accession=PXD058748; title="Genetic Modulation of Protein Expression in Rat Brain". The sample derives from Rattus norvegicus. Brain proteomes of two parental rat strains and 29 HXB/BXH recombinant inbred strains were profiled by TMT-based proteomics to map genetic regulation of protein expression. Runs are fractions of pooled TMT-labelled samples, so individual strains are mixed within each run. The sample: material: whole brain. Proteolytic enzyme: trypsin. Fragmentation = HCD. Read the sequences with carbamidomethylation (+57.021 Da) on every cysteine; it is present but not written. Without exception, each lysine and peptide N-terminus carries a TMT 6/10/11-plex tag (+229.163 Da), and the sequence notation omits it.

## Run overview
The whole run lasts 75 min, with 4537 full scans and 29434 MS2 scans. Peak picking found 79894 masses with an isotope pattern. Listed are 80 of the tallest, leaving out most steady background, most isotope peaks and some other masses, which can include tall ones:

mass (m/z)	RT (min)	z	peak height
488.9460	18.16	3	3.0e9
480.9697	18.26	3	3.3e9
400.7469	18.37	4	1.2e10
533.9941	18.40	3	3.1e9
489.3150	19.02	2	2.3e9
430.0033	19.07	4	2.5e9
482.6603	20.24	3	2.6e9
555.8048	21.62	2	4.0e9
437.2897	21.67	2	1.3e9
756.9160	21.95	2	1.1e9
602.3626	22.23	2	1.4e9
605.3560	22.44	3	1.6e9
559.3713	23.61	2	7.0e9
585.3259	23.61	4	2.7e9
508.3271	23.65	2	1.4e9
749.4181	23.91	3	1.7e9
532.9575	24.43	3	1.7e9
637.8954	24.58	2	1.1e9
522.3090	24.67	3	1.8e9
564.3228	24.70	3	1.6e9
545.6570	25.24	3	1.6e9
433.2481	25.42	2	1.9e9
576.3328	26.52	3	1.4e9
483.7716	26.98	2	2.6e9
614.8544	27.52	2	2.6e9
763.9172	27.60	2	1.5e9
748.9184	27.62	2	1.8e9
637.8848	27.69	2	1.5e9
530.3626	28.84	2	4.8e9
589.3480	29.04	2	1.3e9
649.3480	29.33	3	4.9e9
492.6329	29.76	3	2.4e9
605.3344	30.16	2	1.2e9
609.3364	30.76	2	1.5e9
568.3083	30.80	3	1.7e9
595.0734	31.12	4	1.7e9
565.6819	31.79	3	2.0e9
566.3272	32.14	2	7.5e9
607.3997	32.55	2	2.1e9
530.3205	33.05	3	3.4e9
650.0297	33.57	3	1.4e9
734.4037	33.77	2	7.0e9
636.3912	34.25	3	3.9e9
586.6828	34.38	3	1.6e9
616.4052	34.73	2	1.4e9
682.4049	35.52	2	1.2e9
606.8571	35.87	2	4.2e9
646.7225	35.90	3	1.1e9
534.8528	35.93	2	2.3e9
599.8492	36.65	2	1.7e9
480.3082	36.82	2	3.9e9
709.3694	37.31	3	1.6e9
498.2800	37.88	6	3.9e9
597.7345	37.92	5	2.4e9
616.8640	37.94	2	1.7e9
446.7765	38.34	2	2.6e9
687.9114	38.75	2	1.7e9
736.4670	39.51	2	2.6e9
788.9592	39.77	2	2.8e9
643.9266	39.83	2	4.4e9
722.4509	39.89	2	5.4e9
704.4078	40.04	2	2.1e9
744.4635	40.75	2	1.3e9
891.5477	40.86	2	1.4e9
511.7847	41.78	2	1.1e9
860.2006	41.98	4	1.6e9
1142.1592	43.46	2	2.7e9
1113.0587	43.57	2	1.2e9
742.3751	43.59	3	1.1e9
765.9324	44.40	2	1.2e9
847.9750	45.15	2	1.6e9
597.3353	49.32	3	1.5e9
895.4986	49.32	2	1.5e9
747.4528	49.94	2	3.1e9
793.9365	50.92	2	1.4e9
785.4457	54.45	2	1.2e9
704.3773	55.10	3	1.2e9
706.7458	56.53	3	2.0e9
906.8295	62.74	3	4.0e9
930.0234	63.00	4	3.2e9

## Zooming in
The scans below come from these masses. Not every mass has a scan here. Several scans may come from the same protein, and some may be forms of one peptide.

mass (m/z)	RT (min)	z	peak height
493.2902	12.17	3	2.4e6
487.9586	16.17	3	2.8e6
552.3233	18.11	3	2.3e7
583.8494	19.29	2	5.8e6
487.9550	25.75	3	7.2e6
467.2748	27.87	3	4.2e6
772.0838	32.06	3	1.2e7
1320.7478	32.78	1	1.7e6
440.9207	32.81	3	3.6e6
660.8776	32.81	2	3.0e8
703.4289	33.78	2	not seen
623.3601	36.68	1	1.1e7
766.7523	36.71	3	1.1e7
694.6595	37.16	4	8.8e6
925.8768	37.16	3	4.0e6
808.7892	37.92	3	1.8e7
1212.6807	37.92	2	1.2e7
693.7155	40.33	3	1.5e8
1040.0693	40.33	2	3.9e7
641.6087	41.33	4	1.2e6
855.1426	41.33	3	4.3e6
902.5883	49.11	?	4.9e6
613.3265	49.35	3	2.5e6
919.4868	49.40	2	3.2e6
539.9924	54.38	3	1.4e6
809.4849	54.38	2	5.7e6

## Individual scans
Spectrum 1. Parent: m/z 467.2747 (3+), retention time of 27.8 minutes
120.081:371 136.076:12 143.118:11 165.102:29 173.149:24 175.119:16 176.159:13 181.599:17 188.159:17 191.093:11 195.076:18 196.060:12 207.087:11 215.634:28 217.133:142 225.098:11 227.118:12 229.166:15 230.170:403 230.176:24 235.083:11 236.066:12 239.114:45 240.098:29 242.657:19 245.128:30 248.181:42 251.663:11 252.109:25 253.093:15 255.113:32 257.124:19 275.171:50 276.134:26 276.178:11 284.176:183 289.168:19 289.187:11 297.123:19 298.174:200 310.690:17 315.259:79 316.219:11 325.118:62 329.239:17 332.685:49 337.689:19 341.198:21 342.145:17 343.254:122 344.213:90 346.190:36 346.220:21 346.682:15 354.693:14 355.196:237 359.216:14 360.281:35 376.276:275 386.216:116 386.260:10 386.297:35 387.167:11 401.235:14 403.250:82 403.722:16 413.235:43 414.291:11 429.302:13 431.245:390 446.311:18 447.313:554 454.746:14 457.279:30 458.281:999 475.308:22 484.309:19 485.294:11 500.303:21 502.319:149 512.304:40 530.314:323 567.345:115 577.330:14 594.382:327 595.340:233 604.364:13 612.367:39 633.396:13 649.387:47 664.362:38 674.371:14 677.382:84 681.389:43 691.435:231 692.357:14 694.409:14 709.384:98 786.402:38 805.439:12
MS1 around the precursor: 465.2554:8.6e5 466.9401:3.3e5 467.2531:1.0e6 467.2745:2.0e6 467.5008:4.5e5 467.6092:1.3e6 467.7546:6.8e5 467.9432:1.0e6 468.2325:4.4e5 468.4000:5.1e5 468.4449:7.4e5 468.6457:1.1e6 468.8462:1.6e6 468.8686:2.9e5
Peptide call: IDHNPFAK [almost certain, 99%]
What each peak is: imm(F) = 120.081, PF-CO internal = 217.133, DH-CO internal = 225.098, intact tag = 230.170, PF internal = 245.128, HN internal = 252.109, DH internal = 253.093, b3-H2O 2+ = 289.168, b3 2+ = 298.174, a1 = 315.259, b1 = 343.254, b4-H2O 2+ = 346.190, y4 2+ = 346.220, b4-NH3 2+ = 346.682, b4 2+ = 355.196, y1 = 376.276, b5 2+ = 403.722, y2-H2O = 429.302, y2 = 447.313, b2 = 458.281, a3 = 567.345, b3-H2O = 577.330, y3 = 594.382, b3 = 595.340, a4 = 681.389, y4 = 691.435, b4-NH3 = 692.357, b4 = 709.384

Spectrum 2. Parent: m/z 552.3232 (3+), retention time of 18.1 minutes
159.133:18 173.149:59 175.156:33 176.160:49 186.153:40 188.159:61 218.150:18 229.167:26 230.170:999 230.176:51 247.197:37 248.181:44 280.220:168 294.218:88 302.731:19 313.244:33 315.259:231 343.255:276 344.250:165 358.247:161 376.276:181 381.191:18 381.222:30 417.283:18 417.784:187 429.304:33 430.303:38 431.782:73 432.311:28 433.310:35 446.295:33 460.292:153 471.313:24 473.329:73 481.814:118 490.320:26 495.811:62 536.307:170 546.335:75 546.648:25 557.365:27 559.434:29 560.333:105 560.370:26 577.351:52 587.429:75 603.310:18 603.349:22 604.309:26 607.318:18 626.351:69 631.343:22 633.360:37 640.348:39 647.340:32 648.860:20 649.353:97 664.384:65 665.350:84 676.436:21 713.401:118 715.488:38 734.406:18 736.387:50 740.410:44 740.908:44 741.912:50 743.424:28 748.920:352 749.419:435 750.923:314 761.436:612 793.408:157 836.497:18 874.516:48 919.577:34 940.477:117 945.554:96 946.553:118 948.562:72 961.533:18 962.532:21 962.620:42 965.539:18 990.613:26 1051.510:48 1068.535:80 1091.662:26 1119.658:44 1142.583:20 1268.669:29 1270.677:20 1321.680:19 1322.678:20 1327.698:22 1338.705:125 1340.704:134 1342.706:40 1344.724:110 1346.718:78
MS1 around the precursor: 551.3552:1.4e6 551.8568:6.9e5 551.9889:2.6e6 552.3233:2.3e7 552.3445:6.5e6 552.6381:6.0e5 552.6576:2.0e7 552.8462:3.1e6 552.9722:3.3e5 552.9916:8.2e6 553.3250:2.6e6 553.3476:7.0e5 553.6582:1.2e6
Peptide call: KQFGAECK [almost certain, 99%]
What each peak is: intact tag = 230.170, b1 2+ = 294.218, b2 2+ = 358.247, y1 = 376.276, b3 2+ = 431.782, b4 2+ = 460.292, b5 2+ = 495.811, y2 = 536.307, precursor-NH3 3+ = 546.648, a1 = 559.434, b6 2+ = 560.333, b1 = 587.429, b7-H2O 2+ = 631.343, b7 2+ = 640.348, y3-H2O = 647.340, y3 = 665.350, b2 = 715.488, y4 = 736.387, y5 = 793.408, b4 = 919.577, y6 = 940.477, a5 = 962.620, b5 = 990.613, y7-NH3 = 1051.510, y7 = 1068.535, a6 = 1091.662, b6 = 1119.658

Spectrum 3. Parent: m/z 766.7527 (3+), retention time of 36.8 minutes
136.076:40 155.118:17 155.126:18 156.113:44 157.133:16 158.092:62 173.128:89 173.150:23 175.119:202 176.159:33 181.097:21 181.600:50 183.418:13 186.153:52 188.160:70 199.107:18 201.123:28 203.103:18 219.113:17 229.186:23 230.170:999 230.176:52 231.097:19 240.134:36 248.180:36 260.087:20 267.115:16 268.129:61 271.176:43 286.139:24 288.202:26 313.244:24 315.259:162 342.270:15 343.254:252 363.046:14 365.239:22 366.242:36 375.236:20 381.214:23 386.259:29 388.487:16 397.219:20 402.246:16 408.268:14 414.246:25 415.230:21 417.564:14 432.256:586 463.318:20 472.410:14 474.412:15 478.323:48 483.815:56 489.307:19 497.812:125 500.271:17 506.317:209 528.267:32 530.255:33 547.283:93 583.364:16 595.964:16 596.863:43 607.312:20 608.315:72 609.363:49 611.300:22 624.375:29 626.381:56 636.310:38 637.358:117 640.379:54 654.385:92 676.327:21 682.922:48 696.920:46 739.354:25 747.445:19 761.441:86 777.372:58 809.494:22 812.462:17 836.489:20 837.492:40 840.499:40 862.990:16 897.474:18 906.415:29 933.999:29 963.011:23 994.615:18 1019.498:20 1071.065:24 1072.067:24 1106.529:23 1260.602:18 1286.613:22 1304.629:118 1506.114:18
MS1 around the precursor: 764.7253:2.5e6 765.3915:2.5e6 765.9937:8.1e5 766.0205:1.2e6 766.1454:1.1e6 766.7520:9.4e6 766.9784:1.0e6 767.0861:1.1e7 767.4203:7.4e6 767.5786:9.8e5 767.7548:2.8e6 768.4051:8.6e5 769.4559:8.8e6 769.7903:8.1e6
Peptide call: LYMKPTSLETEDGSIR [almost certain, 99%]
What each peak is: imm(Y) = 136.076, y1-NH3 = 158.092, SL-CO internal = 173.128, y1 = 175.119, PT-H2O internal = 181.097, PT internal = 199.107, SL internal = 201.123, ET-CO internal = 203.103, intact tag = 230.170, ET internal = 231.097, DGS internal = 260.087, PTS-H2O internal = 268.129, y2-NH3 = 271.176, PTS internal = 286.139, y2 = 288.202, a1 = 315.259, b1 = 343.254, y3 = 375.236, y4-H2O = 414.246, y4-NH3 = 415.230, y4 = 432.256, a2 = 478.323, MK internal = 489.307, b4 2+ = 497.812, b2 = 506.317, PTSLE internal = 528.267, y5-NH3 = 530.255, y5 = 547.283, b6 2+ = 596.863, a3 = 609.363, b3 = 637.358, b7 2+ = 640.379, y6 = 676.327, b8 2+ = 696.920, b9 2+ = 761.441, y7 = 777.372, y8 = 906.415, b12 2+ = 933.999, b4 = 994.615, y9 = 1019.498, y10 = 1106.529, y12-H2O = 1286.613, y12 = 1304.629

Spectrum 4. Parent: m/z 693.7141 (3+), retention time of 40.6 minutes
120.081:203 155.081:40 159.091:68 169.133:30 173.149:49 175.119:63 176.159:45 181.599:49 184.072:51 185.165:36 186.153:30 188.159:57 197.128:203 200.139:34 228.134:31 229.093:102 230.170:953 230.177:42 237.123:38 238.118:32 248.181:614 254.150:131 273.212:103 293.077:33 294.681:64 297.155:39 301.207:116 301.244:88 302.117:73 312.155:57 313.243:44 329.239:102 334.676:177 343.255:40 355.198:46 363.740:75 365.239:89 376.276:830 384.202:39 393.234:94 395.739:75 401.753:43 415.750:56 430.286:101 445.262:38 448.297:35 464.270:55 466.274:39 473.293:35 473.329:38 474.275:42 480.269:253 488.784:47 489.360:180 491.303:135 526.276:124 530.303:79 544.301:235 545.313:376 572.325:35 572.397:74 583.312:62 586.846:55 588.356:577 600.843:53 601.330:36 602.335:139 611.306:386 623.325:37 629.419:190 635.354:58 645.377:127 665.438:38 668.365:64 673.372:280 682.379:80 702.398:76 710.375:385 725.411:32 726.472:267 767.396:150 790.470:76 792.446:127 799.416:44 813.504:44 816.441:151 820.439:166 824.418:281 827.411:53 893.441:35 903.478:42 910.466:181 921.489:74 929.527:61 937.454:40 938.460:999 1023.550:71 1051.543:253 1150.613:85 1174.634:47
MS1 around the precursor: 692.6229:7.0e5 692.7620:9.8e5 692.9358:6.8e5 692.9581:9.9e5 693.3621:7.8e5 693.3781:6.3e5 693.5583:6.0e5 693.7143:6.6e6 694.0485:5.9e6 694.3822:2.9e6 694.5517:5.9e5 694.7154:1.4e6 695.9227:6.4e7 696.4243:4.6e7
Peptide call: YSMVGGNLVINNPDK [almost certain, 99%]
What each peak is: GGN internal = 229.093, intact tag = 230.170, y3 2+ = 294.681, a1 = 365.239, y1 = 376.276, b1 = 393.234, y2-H2O = 473.293, y2-NH3 = 474.275, b2 = 480.269, y2 = 491.303, a3 = 583.312, y3 = 588.356, b3 = 611.306, a4 = 682.379, y4 = 702.398, b4 = 710.375, b5 = 767.396, y5-NH3 = 799.416, y5 = 816.441, b6 = 824.418, a7 = 910.466, y6 = 929.527, b7 = 938.460, a8 = 1023.550, b8 = 1051.543, b9 = 1150.613

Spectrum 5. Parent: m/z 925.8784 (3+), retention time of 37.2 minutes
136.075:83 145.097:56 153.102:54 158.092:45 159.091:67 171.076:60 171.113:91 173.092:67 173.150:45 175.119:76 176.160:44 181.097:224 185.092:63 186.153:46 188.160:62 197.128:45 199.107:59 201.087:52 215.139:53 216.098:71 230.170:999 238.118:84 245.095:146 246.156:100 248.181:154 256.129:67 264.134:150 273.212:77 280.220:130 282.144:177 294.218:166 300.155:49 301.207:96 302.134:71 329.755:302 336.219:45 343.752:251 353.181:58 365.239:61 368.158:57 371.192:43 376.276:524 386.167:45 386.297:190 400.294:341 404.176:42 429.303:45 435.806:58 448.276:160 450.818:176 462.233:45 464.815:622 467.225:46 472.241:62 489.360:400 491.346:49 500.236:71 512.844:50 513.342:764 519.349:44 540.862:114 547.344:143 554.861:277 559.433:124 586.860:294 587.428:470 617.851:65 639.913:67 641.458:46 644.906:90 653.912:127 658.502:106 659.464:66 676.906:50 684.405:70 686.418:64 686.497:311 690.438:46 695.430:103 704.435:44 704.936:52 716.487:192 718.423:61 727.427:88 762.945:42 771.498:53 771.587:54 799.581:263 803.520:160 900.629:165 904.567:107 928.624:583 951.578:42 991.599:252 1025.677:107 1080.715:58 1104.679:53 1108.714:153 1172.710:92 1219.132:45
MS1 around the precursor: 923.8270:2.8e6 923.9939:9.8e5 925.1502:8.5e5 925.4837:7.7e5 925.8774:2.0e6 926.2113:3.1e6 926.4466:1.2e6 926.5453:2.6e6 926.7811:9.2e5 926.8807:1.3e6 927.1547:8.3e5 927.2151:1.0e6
Peptide call: KVLEPM(+15.99)PTTAEISTSGAVLK [almost certain, 99%]
What each peak is: TA-CO internal = 145.097, AV internal = 171.113, TA internal = 173.092, PT-H2O internal = 181.097, PT internal = 199.107, AE internal = 201.087, SGA internal = 216.098, intact tag = 230.170, PM(+15.99) internal = 245.095, PTT-H2O internal = 282.144, b1 2+ = 294.218, PTT internal = 300.155, TAE internal = 302.134, b2 2+ = 343.752, PTTA internal = 371.192, y1 = 376.276, b3 2+ = 400.294, b4 2+ = 464.815, y2 = 489.360, PTTAE internal = 500.236, b5 2+ = 513.342, a1 = 559.433, b6 2+ = 586.860, b1 = 587.428, y4-H2O = 641.458, a2 = 658.502, y4 = 659.464, b8-H2O 2+ = 676.906, b2 = 686.497, y5 = 716.487, b9-H2O 2+ = 727.427, b10-H2O 2+ = 762.945, a3 = 771.587, b3 = 799.581, y6 = 803.520, a4 = 900.629, y7 = 904.567, b4 = 928.624, y8 = 991.599, b5 = 1025.677, y9 = 1104.679, b6-CH4SO = 1108.714, b6 = 1172.710

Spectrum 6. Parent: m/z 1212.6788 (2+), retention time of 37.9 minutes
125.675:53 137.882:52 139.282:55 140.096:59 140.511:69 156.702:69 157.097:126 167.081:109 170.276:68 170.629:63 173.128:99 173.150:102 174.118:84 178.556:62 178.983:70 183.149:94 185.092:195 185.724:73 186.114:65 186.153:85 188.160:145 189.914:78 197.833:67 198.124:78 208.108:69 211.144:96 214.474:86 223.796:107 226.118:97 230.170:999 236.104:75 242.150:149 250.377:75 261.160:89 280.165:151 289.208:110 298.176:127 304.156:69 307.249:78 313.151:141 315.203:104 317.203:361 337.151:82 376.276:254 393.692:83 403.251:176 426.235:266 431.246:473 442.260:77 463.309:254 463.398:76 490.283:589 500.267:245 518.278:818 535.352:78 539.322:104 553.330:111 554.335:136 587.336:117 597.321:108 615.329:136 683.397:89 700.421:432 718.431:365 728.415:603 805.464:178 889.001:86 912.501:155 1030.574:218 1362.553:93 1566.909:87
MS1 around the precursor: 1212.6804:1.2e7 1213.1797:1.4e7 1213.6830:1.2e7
Peptide call: SNSPLPSIQLQPQSPSASK [almost certain, 99%]
What each peak is: SP-CO internal = 157.097, SP-H2O internal = 167.081, PL-CO internal = 183.149, SP internal = 185.092, QP-CO internal = 198.124, PL internal = 211.144, QP internal = 226.118, intact tag = 230.170, IQ internal = 242.150, SPL-H2O internal = 280.165, a1 = 289.208, SPL internal = 298.176, PQS internal = 313.151, b1 = 317.203, y1 = 376.276, a2 = 403.251, PSIQ internal = 426.235, b2 = 431.246, y2 = 463.309, a3 = 490.283, b3-H2O = 500.267, b3 = 518.278, PSIQL internal = 539.322, a4 = 587.336, b4-H2O = 597.321, b4 = 615.329, y5-H2O = 700.421, y5 = 718.431, b5 = 728.415, y6 = 805.464, b7 = 912.501, y8 = 1030.574

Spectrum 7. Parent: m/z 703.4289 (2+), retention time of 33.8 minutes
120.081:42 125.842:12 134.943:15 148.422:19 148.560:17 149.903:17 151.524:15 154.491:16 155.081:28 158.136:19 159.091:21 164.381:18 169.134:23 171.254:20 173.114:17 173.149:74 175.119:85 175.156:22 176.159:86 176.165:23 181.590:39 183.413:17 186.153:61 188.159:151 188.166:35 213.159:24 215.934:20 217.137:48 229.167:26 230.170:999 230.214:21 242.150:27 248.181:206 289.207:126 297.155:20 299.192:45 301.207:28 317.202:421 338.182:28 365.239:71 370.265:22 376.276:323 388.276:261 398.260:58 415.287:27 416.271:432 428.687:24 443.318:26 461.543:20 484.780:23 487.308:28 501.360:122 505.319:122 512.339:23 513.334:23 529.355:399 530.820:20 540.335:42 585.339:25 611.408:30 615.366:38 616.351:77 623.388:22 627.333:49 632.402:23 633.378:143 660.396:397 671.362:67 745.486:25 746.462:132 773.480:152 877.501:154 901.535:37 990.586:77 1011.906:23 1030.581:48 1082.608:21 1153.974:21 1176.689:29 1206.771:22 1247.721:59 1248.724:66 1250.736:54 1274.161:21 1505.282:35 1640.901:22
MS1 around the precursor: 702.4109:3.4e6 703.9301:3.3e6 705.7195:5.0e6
Peptide call: SVIMLQEK [almost certain, 99%]
What each peak is: VI internal = 213.159, intact tag = 230.170, LQ internal = 242.150, a1 = 289.207, b1 = 317.202, y1 = 376.276, a2 = 388.276, b2-H2O = 398.260, b2 = 416.271, y2-H2O = 487.308, a3 = 501.360, y2 = 505.319, b3 = 529.355, y3-H2O = 615.366, y3-NH3 = 616.351, a4 = 632.402, y3 = 633.378, b4 = 660.396, a5 = 745.486, y4 = 746.462, b5 = 773.480, y5 = 877.501, b6 = 901.535, y6 = 990.586, b7 = 1030.581

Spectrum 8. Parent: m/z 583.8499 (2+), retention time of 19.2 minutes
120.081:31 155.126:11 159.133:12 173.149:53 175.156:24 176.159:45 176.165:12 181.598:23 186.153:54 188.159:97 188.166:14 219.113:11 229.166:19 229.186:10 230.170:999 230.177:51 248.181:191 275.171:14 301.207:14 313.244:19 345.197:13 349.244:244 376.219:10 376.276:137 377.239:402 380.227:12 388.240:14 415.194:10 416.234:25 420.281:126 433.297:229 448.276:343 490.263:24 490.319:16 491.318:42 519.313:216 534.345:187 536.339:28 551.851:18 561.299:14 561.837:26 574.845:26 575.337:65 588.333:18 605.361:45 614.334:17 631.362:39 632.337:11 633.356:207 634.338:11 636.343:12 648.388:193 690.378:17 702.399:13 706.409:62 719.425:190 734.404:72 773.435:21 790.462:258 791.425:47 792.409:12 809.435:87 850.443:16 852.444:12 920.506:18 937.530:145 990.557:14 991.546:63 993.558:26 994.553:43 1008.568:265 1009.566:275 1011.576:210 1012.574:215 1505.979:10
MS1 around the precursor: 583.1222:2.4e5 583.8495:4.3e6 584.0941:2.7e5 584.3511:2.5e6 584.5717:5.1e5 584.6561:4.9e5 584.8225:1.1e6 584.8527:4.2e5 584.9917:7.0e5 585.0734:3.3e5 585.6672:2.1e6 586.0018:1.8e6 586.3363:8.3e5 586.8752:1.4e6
Peptide call: FAANTGK [almost certain, 99%]
What each peak is: imm(F) = 120.081, intact tag = 230.170, a1 = 349.244, y1 = 376.276, b1 = 377.239, a2 = 420.281, y2 = 433.297, b2 = 448.276, a3 = 491.318, b3 = 519.313, y3 = 534.345, precursor-H2O 2+ = 574.845, precursor-NH3 2+ = 575.337, a4 = 605.361, y4-NH3 = 631.362, b4 = 633.356, y4 = 648.388, y5-NH3 = 702.399, a5 = 706.409, y5 = 719.425, b5 = 734.404, y6-NH3 = 773.435, y6 = 790.462, b6 = 791.425

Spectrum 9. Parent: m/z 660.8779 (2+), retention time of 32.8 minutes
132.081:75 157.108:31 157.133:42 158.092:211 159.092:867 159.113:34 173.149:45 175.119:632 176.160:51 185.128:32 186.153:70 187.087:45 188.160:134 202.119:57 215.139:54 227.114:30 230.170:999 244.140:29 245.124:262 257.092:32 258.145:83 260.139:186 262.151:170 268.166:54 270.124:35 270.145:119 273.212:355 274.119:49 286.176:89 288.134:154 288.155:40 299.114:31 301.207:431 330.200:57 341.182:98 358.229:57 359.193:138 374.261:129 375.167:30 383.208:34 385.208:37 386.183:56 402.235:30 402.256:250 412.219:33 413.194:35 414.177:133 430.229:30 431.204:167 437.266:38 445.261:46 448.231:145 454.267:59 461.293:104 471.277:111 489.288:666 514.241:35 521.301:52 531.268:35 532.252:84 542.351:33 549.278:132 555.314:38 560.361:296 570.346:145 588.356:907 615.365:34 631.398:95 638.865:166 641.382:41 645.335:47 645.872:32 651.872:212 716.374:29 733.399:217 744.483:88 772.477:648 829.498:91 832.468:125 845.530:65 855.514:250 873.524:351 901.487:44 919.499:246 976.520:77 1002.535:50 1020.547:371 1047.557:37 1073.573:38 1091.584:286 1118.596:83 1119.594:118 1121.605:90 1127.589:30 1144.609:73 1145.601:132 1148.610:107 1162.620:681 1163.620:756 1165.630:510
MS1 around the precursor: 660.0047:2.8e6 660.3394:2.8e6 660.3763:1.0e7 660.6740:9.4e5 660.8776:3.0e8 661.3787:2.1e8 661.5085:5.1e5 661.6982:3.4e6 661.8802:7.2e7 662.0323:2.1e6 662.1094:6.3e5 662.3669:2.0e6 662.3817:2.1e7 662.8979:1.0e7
Peptide call: ATSVALTWSR [almost certain, 99%]
What each peak is: y1-H2O = 157.108, AL-CO internal = 157.133, y1-NH3 = 158.092, imm(W) = 159.092, y1 = 175.119, AL internal = 185.128, LT internal = 215.139, intact tag = 230.170, y2-H2O = 244.140, y2-NH3 = 245.124, SVA internal = 258.145, TW-CO internal = 260.139, y2 = 262.151, ALT-H2O internal = 268.166, TW-H2O internal = 270.124, TSV-H2O internal = 270.145, a1 = 273.212, WS internal = 274.119, ALT internal = 286.176, TW internal = 288.134, TSV internal = 288.155, b1 = 301.207, TSVA internal = 359.193, a2 = 374.261, TWS internal = 375.167, b2 = 402.256, y3-NH3 = 431.204, y3 = 448.231, a3 = 461.293, b3-H2O = 471.277, b3 = 489.288, y4-H2O = 531.268, y4-NH3 = 532.252, y4 = 549.278, a4 = 560.361, b4-H2O = 570.346, b4 = 588.356, b5-H2O = 641.382, y5-NH3 = 645.335, precursor-H2O 2+ = 651.872, y6-NH3 = 716.374, y6 = 733.399, a6 = 744.483, b6 = 772.477, y7 = 832.468, a7 = 845.530, b7-H2O = 855.514, b7 = 873.524, y8-H2O = 901.487, y8 = 919.499, y9-H2O = 1002.535, y9 = 1020.547

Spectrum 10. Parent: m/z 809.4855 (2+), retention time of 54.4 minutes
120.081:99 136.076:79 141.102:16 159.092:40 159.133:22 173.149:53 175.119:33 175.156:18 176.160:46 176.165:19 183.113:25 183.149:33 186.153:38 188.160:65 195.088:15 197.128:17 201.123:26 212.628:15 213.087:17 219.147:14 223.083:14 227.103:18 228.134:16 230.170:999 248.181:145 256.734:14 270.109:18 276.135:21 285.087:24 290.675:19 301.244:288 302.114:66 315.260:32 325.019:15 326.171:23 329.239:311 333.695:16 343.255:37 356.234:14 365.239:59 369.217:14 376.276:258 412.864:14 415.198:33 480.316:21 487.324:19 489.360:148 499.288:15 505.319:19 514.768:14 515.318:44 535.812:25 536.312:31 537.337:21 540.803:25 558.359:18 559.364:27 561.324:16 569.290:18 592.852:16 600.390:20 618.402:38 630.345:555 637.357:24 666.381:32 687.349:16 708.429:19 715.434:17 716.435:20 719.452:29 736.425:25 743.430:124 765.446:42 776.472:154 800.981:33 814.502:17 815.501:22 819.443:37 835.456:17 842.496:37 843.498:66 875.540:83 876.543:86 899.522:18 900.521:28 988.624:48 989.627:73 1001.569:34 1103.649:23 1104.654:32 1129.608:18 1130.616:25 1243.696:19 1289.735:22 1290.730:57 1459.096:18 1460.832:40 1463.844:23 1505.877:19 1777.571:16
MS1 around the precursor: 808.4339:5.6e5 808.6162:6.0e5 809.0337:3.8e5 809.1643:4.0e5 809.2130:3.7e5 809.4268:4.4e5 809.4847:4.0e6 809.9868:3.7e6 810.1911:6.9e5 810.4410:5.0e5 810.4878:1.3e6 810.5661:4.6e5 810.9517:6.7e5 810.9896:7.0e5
Peptide call: VWDIVGTELK [almost certain, 99%]
What each peak is: imm(W) = 159.092, intact tag = 230.170, a1 = 301.244, WD internal = 302.114, b1 = 329.239, y1 = 376.276, WDI internal = 415.198, a2 = 487.324, y2 = 489.360, b2 = 515.318, y3-H2O = 600.390, y3 = 618.402, b3 = 630.345, a4 = 715.434, y4 = 719.452, b4 = 743.430, y5 = 776.472, a5 = 814.502, b5 = 842.496, y6 = 875.540, y6 iso1 = 876.543, b6 = 899.522, y7 = 988.624, y8 = 1103.649, b8 = 1129.608, b8 iso1 = 1130.616, y9 = 1289.735

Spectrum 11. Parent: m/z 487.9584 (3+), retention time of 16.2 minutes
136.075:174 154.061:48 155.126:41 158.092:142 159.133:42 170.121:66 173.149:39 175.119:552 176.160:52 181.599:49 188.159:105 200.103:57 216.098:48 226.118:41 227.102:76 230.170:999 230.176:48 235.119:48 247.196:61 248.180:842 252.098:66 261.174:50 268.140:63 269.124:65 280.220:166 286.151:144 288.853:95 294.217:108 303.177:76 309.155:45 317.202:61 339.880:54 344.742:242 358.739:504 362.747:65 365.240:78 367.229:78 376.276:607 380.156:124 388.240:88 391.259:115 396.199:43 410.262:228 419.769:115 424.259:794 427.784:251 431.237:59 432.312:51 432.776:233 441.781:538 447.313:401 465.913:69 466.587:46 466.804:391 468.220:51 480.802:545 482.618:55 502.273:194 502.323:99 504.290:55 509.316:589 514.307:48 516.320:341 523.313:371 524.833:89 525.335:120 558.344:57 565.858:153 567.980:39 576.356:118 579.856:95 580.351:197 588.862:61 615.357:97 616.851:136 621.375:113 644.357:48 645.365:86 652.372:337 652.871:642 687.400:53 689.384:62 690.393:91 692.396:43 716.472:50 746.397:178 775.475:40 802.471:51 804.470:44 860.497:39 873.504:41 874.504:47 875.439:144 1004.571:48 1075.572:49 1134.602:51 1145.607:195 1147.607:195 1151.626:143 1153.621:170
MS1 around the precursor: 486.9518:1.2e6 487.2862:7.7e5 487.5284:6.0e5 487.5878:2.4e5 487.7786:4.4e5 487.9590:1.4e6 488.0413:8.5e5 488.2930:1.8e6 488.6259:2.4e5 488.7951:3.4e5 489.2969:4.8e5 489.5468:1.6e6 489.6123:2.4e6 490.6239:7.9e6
Peptide call: KEMIAQQR [almost certain, 99%]
What each peak is: y1-NH3 = 158.092, y1 = 175.119, intact tag = 230.170, y2-NH3 = 286.151, b1 2+ = 294.217, y2 = 303.177, b2 2+ = 358.739, b3 2+ = 424.259, y3 = 431.237, b4 2+ = 480.802, y4 = 502.273, b5 2+ = 516.320, b6 2+ = 580.351, y5 = 615.357, b2 = 716.472, y6 = 746.397, y7 = 875.439

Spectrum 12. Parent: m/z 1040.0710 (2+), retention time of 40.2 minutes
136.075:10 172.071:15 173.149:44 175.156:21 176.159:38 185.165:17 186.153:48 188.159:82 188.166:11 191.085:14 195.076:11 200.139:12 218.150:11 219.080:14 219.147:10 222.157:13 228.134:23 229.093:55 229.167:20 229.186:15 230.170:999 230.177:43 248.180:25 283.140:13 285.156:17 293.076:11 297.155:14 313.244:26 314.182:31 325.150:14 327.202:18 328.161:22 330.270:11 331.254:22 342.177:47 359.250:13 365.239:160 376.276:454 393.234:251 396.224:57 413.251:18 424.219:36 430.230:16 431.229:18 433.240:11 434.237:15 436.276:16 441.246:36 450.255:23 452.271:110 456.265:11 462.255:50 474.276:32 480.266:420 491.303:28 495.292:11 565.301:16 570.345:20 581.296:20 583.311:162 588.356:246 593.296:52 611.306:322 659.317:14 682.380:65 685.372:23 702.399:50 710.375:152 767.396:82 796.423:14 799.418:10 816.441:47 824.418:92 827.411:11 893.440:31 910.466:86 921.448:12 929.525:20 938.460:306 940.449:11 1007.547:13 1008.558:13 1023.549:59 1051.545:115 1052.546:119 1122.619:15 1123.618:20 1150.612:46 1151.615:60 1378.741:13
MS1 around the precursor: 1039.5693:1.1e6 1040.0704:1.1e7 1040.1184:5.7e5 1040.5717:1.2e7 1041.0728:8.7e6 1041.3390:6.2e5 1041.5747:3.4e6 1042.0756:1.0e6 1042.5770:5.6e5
Same neutral mass as scan 4, in a different charge state and at about the same time. Recurring here: scan 4's b8, b9, y1, y2, y3, y4, y5 and y6.
Peptide call: YSMVGGNLVINNPDK [almost certain, 99%]
What each peak is: imm(Y) = 136.075, GN internal = 172.071, SM-CO internal = 191.085, NL-CO internal = 200.139, SM internal = 219.080, NL internal = 228.134, NN internal = 229.093, intact tag = 230.170, GNL internal = 285.156, NLV internal = 327.202, VGGN internal = 328.161, INN internal = 342.177, y1-NH3 = 359.250, a1 = 365.239, y1 = 376.276, b1 = 393.234, VINN internal = 441.246, a2 = 452.271, b2-H2O = 462.255, y2-NH3 = 474.276, b2 = 480.266, y2 = 491.303, y3-H2O = 570.345, a3 = 583.311, y3 = 588.356, b3-H2O = 593.296, b3 = 611.306, a4 = 682.380, y4 = 702.399, b4 = 710.375, b5 = 767.396, a6 = 796.423, y5-NH3 = 799.418, y5 = 816.441, b6 = 824.418, a7 = 910.466, y6 = 929.525, b7 = 938.460, a8 = 1023.549, b8 = 1051.545, b8 iso1 = 1052.546, a9 = 1122.619, a9 iso1 = 1123.618, b9 = 1150.612, b9 iso1 = 1151.615

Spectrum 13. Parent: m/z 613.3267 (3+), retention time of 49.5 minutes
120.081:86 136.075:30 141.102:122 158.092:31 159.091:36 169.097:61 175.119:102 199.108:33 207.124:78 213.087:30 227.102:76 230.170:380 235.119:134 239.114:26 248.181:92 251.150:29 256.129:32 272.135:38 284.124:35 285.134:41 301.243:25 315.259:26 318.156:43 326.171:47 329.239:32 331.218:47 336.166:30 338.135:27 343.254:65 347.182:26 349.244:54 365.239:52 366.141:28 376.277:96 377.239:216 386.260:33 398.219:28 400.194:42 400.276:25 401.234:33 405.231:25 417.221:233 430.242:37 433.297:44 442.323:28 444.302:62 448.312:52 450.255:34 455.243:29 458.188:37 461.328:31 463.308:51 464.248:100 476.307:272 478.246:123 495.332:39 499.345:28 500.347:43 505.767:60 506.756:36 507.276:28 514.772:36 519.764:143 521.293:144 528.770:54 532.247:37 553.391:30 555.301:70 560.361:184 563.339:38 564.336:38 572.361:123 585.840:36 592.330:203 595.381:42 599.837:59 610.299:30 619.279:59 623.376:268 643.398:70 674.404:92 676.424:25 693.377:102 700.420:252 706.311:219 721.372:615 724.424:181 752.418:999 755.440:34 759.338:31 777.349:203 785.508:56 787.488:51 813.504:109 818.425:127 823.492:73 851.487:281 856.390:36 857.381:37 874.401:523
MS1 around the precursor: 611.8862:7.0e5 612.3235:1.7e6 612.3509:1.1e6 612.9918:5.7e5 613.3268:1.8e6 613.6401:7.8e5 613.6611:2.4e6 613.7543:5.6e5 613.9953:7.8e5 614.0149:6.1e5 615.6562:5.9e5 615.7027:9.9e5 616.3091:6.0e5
Peptide call: FVFEVIPASSDQNR [almost certain, 99%]
What each peak is: imm(F) = 120.081, PA-CO internal = 141.102, y1-NH3 = 158.092, PA internal = 169.097, y1 = 175.119, intact tag = 230.170, PAS internal = 256.129, y2-NH3 = 272.135, a1 = 349.244, b1 = 377.239, y3-NH3 = 400.194, y3 = 417.221, a2 = 448.312, PASSD internal = 458.188, b2 = 476.307, y4 = 532.247, a3 = 595.381, y5 = 619.279, b3 = 623.376, y6 = 706.311, a4 = 724.424, b4 = 752.418, y7-H2O = 759.338, y7 = 777.349, a5 = 823.492, b5 = 851.487, y8-H2O = 856.390, y8-NH3 = 857.381, y8 = 874.401

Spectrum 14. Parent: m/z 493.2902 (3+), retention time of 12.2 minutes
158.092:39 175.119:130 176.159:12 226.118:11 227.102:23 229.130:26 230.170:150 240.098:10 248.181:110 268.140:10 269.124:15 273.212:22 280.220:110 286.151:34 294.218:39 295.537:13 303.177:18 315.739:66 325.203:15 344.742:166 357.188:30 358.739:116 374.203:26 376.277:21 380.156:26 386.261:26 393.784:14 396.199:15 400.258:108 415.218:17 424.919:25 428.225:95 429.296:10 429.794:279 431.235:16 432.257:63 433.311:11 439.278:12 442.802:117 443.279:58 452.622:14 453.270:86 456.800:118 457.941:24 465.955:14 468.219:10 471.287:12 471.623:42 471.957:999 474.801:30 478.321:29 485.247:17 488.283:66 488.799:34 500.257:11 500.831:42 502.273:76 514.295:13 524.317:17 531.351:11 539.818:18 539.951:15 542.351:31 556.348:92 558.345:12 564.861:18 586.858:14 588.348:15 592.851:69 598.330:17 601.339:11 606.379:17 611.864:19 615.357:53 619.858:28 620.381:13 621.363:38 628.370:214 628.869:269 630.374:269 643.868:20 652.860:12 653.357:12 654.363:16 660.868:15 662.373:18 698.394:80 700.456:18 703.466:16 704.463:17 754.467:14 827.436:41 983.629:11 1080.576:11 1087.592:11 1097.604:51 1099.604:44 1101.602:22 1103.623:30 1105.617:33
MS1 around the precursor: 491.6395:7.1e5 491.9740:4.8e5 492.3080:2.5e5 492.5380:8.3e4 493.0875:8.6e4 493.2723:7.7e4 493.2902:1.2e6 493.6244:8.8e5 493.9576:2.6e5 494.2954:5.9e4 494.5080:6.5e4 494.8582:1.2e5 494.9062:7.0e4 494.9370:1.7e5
Compared with scan 11, the neutral mass is about 16.00 Da heavier. Recurring here: that scan's b1 2+, b2 2+, y1, y2, y3, y4 and y5. Moved by the same mass, divided by the ion's charge: scan 11's b3 2+ to 432.257, b4 2+ to 488.799, b5 2+ to 524.317, b6 2+ to 588.348.
Peptide call: KEM(+15.99)IAQQR [highly likely, 90%]
What each peak is: y1-NH3 = 158.092, y1 = 175.119, intact tag = 230.170, y2-NH3 = 286.151, b1 2+ = 294.218, y2 = 303.177, b2 2+ = 358.739, y3 = 431.235, b3 2+ = 432.257, precursor-CH4SO 3+ = 471.957, y4-NH3 = 485.247, b4 2+ = 488.799, y4 = 502.273, b5 2+ = 524.317, b6 2+ = 588.348, y5-NH3 = 598.330, y5 = 615.357, b7-NH3 2+ = 643.868, y6-CH4SO = 698.394, y7-CH4SO = 827.436, b5-CH4SO = 983.629

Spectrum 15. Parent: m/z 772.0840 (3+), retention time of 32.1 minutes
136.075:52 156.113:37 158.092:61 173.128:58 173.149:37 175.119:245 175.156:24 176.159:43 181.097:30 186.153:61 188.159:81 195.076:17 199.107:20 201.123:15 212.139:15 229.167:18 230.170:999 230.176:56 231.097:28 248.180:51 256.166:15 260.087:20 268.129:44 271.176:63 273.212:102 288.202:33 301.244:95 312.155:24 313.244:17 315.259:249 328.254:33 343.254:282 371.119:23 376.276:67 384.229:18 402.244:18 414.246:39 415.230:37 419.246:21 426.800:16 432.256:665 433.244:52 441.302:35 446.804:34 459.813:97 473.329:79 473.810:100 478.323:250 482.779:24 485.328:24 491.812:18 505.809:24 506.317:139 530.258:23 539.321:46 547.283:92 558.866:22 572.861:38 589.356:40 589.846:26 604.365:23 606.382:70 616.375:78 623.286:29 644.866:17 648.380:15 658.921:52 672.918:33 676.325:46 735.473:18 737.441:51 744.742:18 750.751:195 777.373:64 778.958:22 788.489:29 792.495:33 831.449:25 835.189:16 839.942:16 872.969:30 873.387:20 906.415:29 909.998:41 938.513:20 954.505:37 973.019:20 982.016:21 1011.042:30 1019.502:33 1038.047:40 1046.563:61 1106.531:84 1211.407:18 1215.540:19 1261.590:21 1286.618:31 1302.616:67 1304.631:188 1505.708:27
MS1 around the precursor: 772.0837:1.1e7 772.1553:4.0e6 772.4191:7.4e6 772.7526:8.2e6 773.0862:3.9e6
Against scan 3, the neutral mass is about 15.99 Da heavier. Recurring here: that scan's y4, y5, y6, y7, y8, y9, y10 and y12. Shifted by that mass, divided by the ion's charge: that scan's b4 2+ to 505.809, b7 2+ to 648.380.
Peptide call: LYM(+15.99)KPTSLETEDGSIR [almost certain, 99%]
What each peak is: imm(Y) = 136.075, y1-NH3 = 158.092, SL-CO internal = 173.128, y1 = 175.119, PT-H2O internal = 181.097, PT internal = 199.107, SL internal = 201.123, intact tag = 230.170, ET internal = 231.097, DGS internal = 260.087, y2-NH3 = 271.176, y2 = 288.202, a1 = 315.259, b1 = 343.254, y4-H2O = 414.246, y4-NH3 = 415.230, y4 = 432.256, a2 = 478.323, b4 2+ = 505.809, b2 = 506.317, y5-NH3 = 530.258, y5 = 547.283, b3-CH4SO = 589.356, b7 2+ = 648.380, y6 = 676.325, precursor-CH4SO 3+ = 750.751, y7 = 777.373, y13 2+ = 831.449, y8 = 906.415, y9 = 1019.502, y10 = 1106.531, y12-H2O = 1286.618, y12 = 1304.631

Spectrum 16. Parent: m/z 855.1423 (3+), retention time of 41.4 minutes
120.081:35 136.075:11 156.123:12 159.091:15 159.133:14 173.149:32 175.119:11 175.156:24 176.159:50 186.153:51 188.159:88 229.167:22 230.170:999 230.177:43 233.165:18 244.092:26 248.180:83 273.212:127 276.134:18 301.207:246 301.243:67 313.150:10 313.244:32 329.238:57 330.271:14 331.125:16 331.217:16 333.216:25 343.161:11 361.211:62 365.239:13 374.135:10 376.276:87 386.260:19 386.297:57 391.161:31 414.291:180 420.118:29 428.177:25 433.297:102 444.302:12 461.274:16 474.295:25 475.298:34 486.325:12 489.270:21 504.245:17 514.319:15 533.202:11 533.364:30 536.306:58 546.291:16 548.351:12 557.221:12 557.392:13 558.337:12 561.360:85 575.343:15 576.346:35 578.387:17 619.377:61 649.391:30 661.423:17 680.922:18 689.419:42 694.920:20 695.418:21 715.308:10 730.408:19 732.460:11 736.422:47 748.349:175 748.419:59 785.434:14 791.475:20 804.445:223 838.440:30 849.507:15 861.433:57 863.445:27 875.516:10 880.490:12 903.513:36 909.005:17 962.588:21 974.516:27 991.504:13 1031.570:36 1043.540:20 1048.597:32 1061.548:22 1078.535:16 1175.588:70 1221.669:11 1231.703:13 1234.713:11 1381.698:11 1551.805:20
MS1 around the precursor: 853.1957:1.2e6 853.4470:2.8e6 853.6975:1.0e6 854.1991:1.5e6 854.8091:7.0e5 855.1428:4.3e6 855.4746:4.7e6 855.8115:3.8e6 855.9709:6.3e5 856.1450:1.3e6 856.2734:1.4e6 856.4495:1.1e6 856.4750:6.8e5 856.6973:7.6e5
Peptide call: ALFQDVQKPSQDEWGK [almost certain, 99%]
What each peak is: imm(F) = 120.081, imm(W) = 159.091, intact tag = 230.170, a1 = 273.212, b1 = 301.207, PSQ internal = 313.150, SQD internal = 331.125, QDV internal = 343.161, y1 = 376.276, a2 = 386.297, FQD internal = 391.161, b2 = 414.291, PSQD internal = 428.177, y2 = 433.297, LFQD internal = 504.245, a3 = 533.364, PSQDE internal = 557.221, b3 = 561.360, y3 = 619.377, a4 = 661.423, b4 = 689.419, b8 2+ = 694.920, b8 2+ iso1 = 695.418, y4-H2O = 730.408, y4 = 748.419, b5 = 804.445, y5 = 863.445, a6 = 875.516, y11 2+ = 880.490, b6 = 903.513, y6 = 991.504, b7 = 1031.570, y7 = 1078.535, y8 = 1175.588

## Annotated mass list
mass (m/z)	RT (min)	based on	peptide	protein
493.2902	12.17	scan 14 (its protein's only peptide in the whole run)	KEM(+15.99)IAQQR	Smndc1 (rests on one peptide)
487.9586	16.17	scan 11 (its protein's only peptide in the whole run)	KEMIAQQR	Smndc1 (rests on one peptide)
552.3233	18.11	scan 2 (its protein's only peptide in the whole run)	KQFGAECK	Ptn (rests on one peptide)
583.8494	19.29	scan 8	FAANTGK	Nrbf2
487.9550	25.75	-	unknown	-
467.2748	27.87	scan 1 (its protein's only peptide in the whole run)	IDHNPFAK	Eomes (rests on one peptide)
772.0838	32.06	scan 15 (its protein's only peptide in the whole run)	LYM(+15.99)KPTSLETEDGSIR	Elp2 (rests on one peptide)
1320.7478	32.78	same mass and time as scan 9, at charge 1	ATSVALTWSR	Cntn1
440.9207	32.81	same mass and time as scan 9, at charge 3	ATSVALTWSR	Cntn1
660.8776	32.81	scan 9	ATSVALTWSR	Cntn1
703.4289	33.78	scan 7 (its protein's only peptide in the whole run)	SVIMLQEK	Rapgef1 (rests on one peptide)
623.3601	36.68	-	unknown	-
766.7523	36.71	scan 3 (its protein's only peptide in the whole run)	LYMKPTSLETEDGSIR	Elp2 (rests on one peptide)
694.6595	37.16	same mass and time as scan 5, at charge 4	KVLEPM(+15.99)PTTAEISTSGAVLK	Cntn1
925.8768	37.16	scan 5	KVLEPM(+15.99)PTTAEISTSGAVLK	Cntn1
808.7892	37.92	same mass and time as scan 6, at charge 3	SNSPLPSIQLQPQSPSASK	Pcdh1
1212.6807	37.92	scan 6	SNSPLPSIQLQPQSPSASK	Pcdh1
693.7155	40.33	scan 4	YSMVGGNLVINNPDK	Cntn1
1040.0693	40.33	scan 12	YSMVGGNLVINNPDK	Cntn1
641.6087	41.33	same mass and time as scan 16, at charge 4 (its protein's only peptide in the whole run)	ALFQDVQKPSQDEWGK	Ftl1 (or a close relative) (rests on one peptide)
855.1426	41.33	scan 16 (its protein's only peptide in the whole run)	ALFQDVQKPSQDEWGK	Ftl1 (or a close relative) (rests on one peptide)
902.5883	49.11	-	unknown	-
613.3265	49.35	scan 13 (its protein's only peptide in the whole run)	FVFEVIPASSDQNR	Arhgap25 (rests on one peptide)
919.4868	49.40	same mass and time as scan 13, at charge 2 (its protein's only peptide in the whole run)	FVFEVIPASSDQNR	Arhgap25 (rests on one peptide)
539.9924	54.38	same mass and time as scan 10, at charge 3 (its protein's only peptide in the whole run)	VWDIVGTELK	Traf7 (rests on one peptide)
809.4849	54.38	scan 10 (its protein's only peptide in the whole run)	VWDIVGTELK	Traf7 (rests on one peptide)

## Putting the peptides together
- Scans 4, 5, 9 and 12: 3 peptides of Contactin-1 (Cntn1, Q63198). These scans cover residues 91-105, 277-296 and 619-628 of its 1021 residues.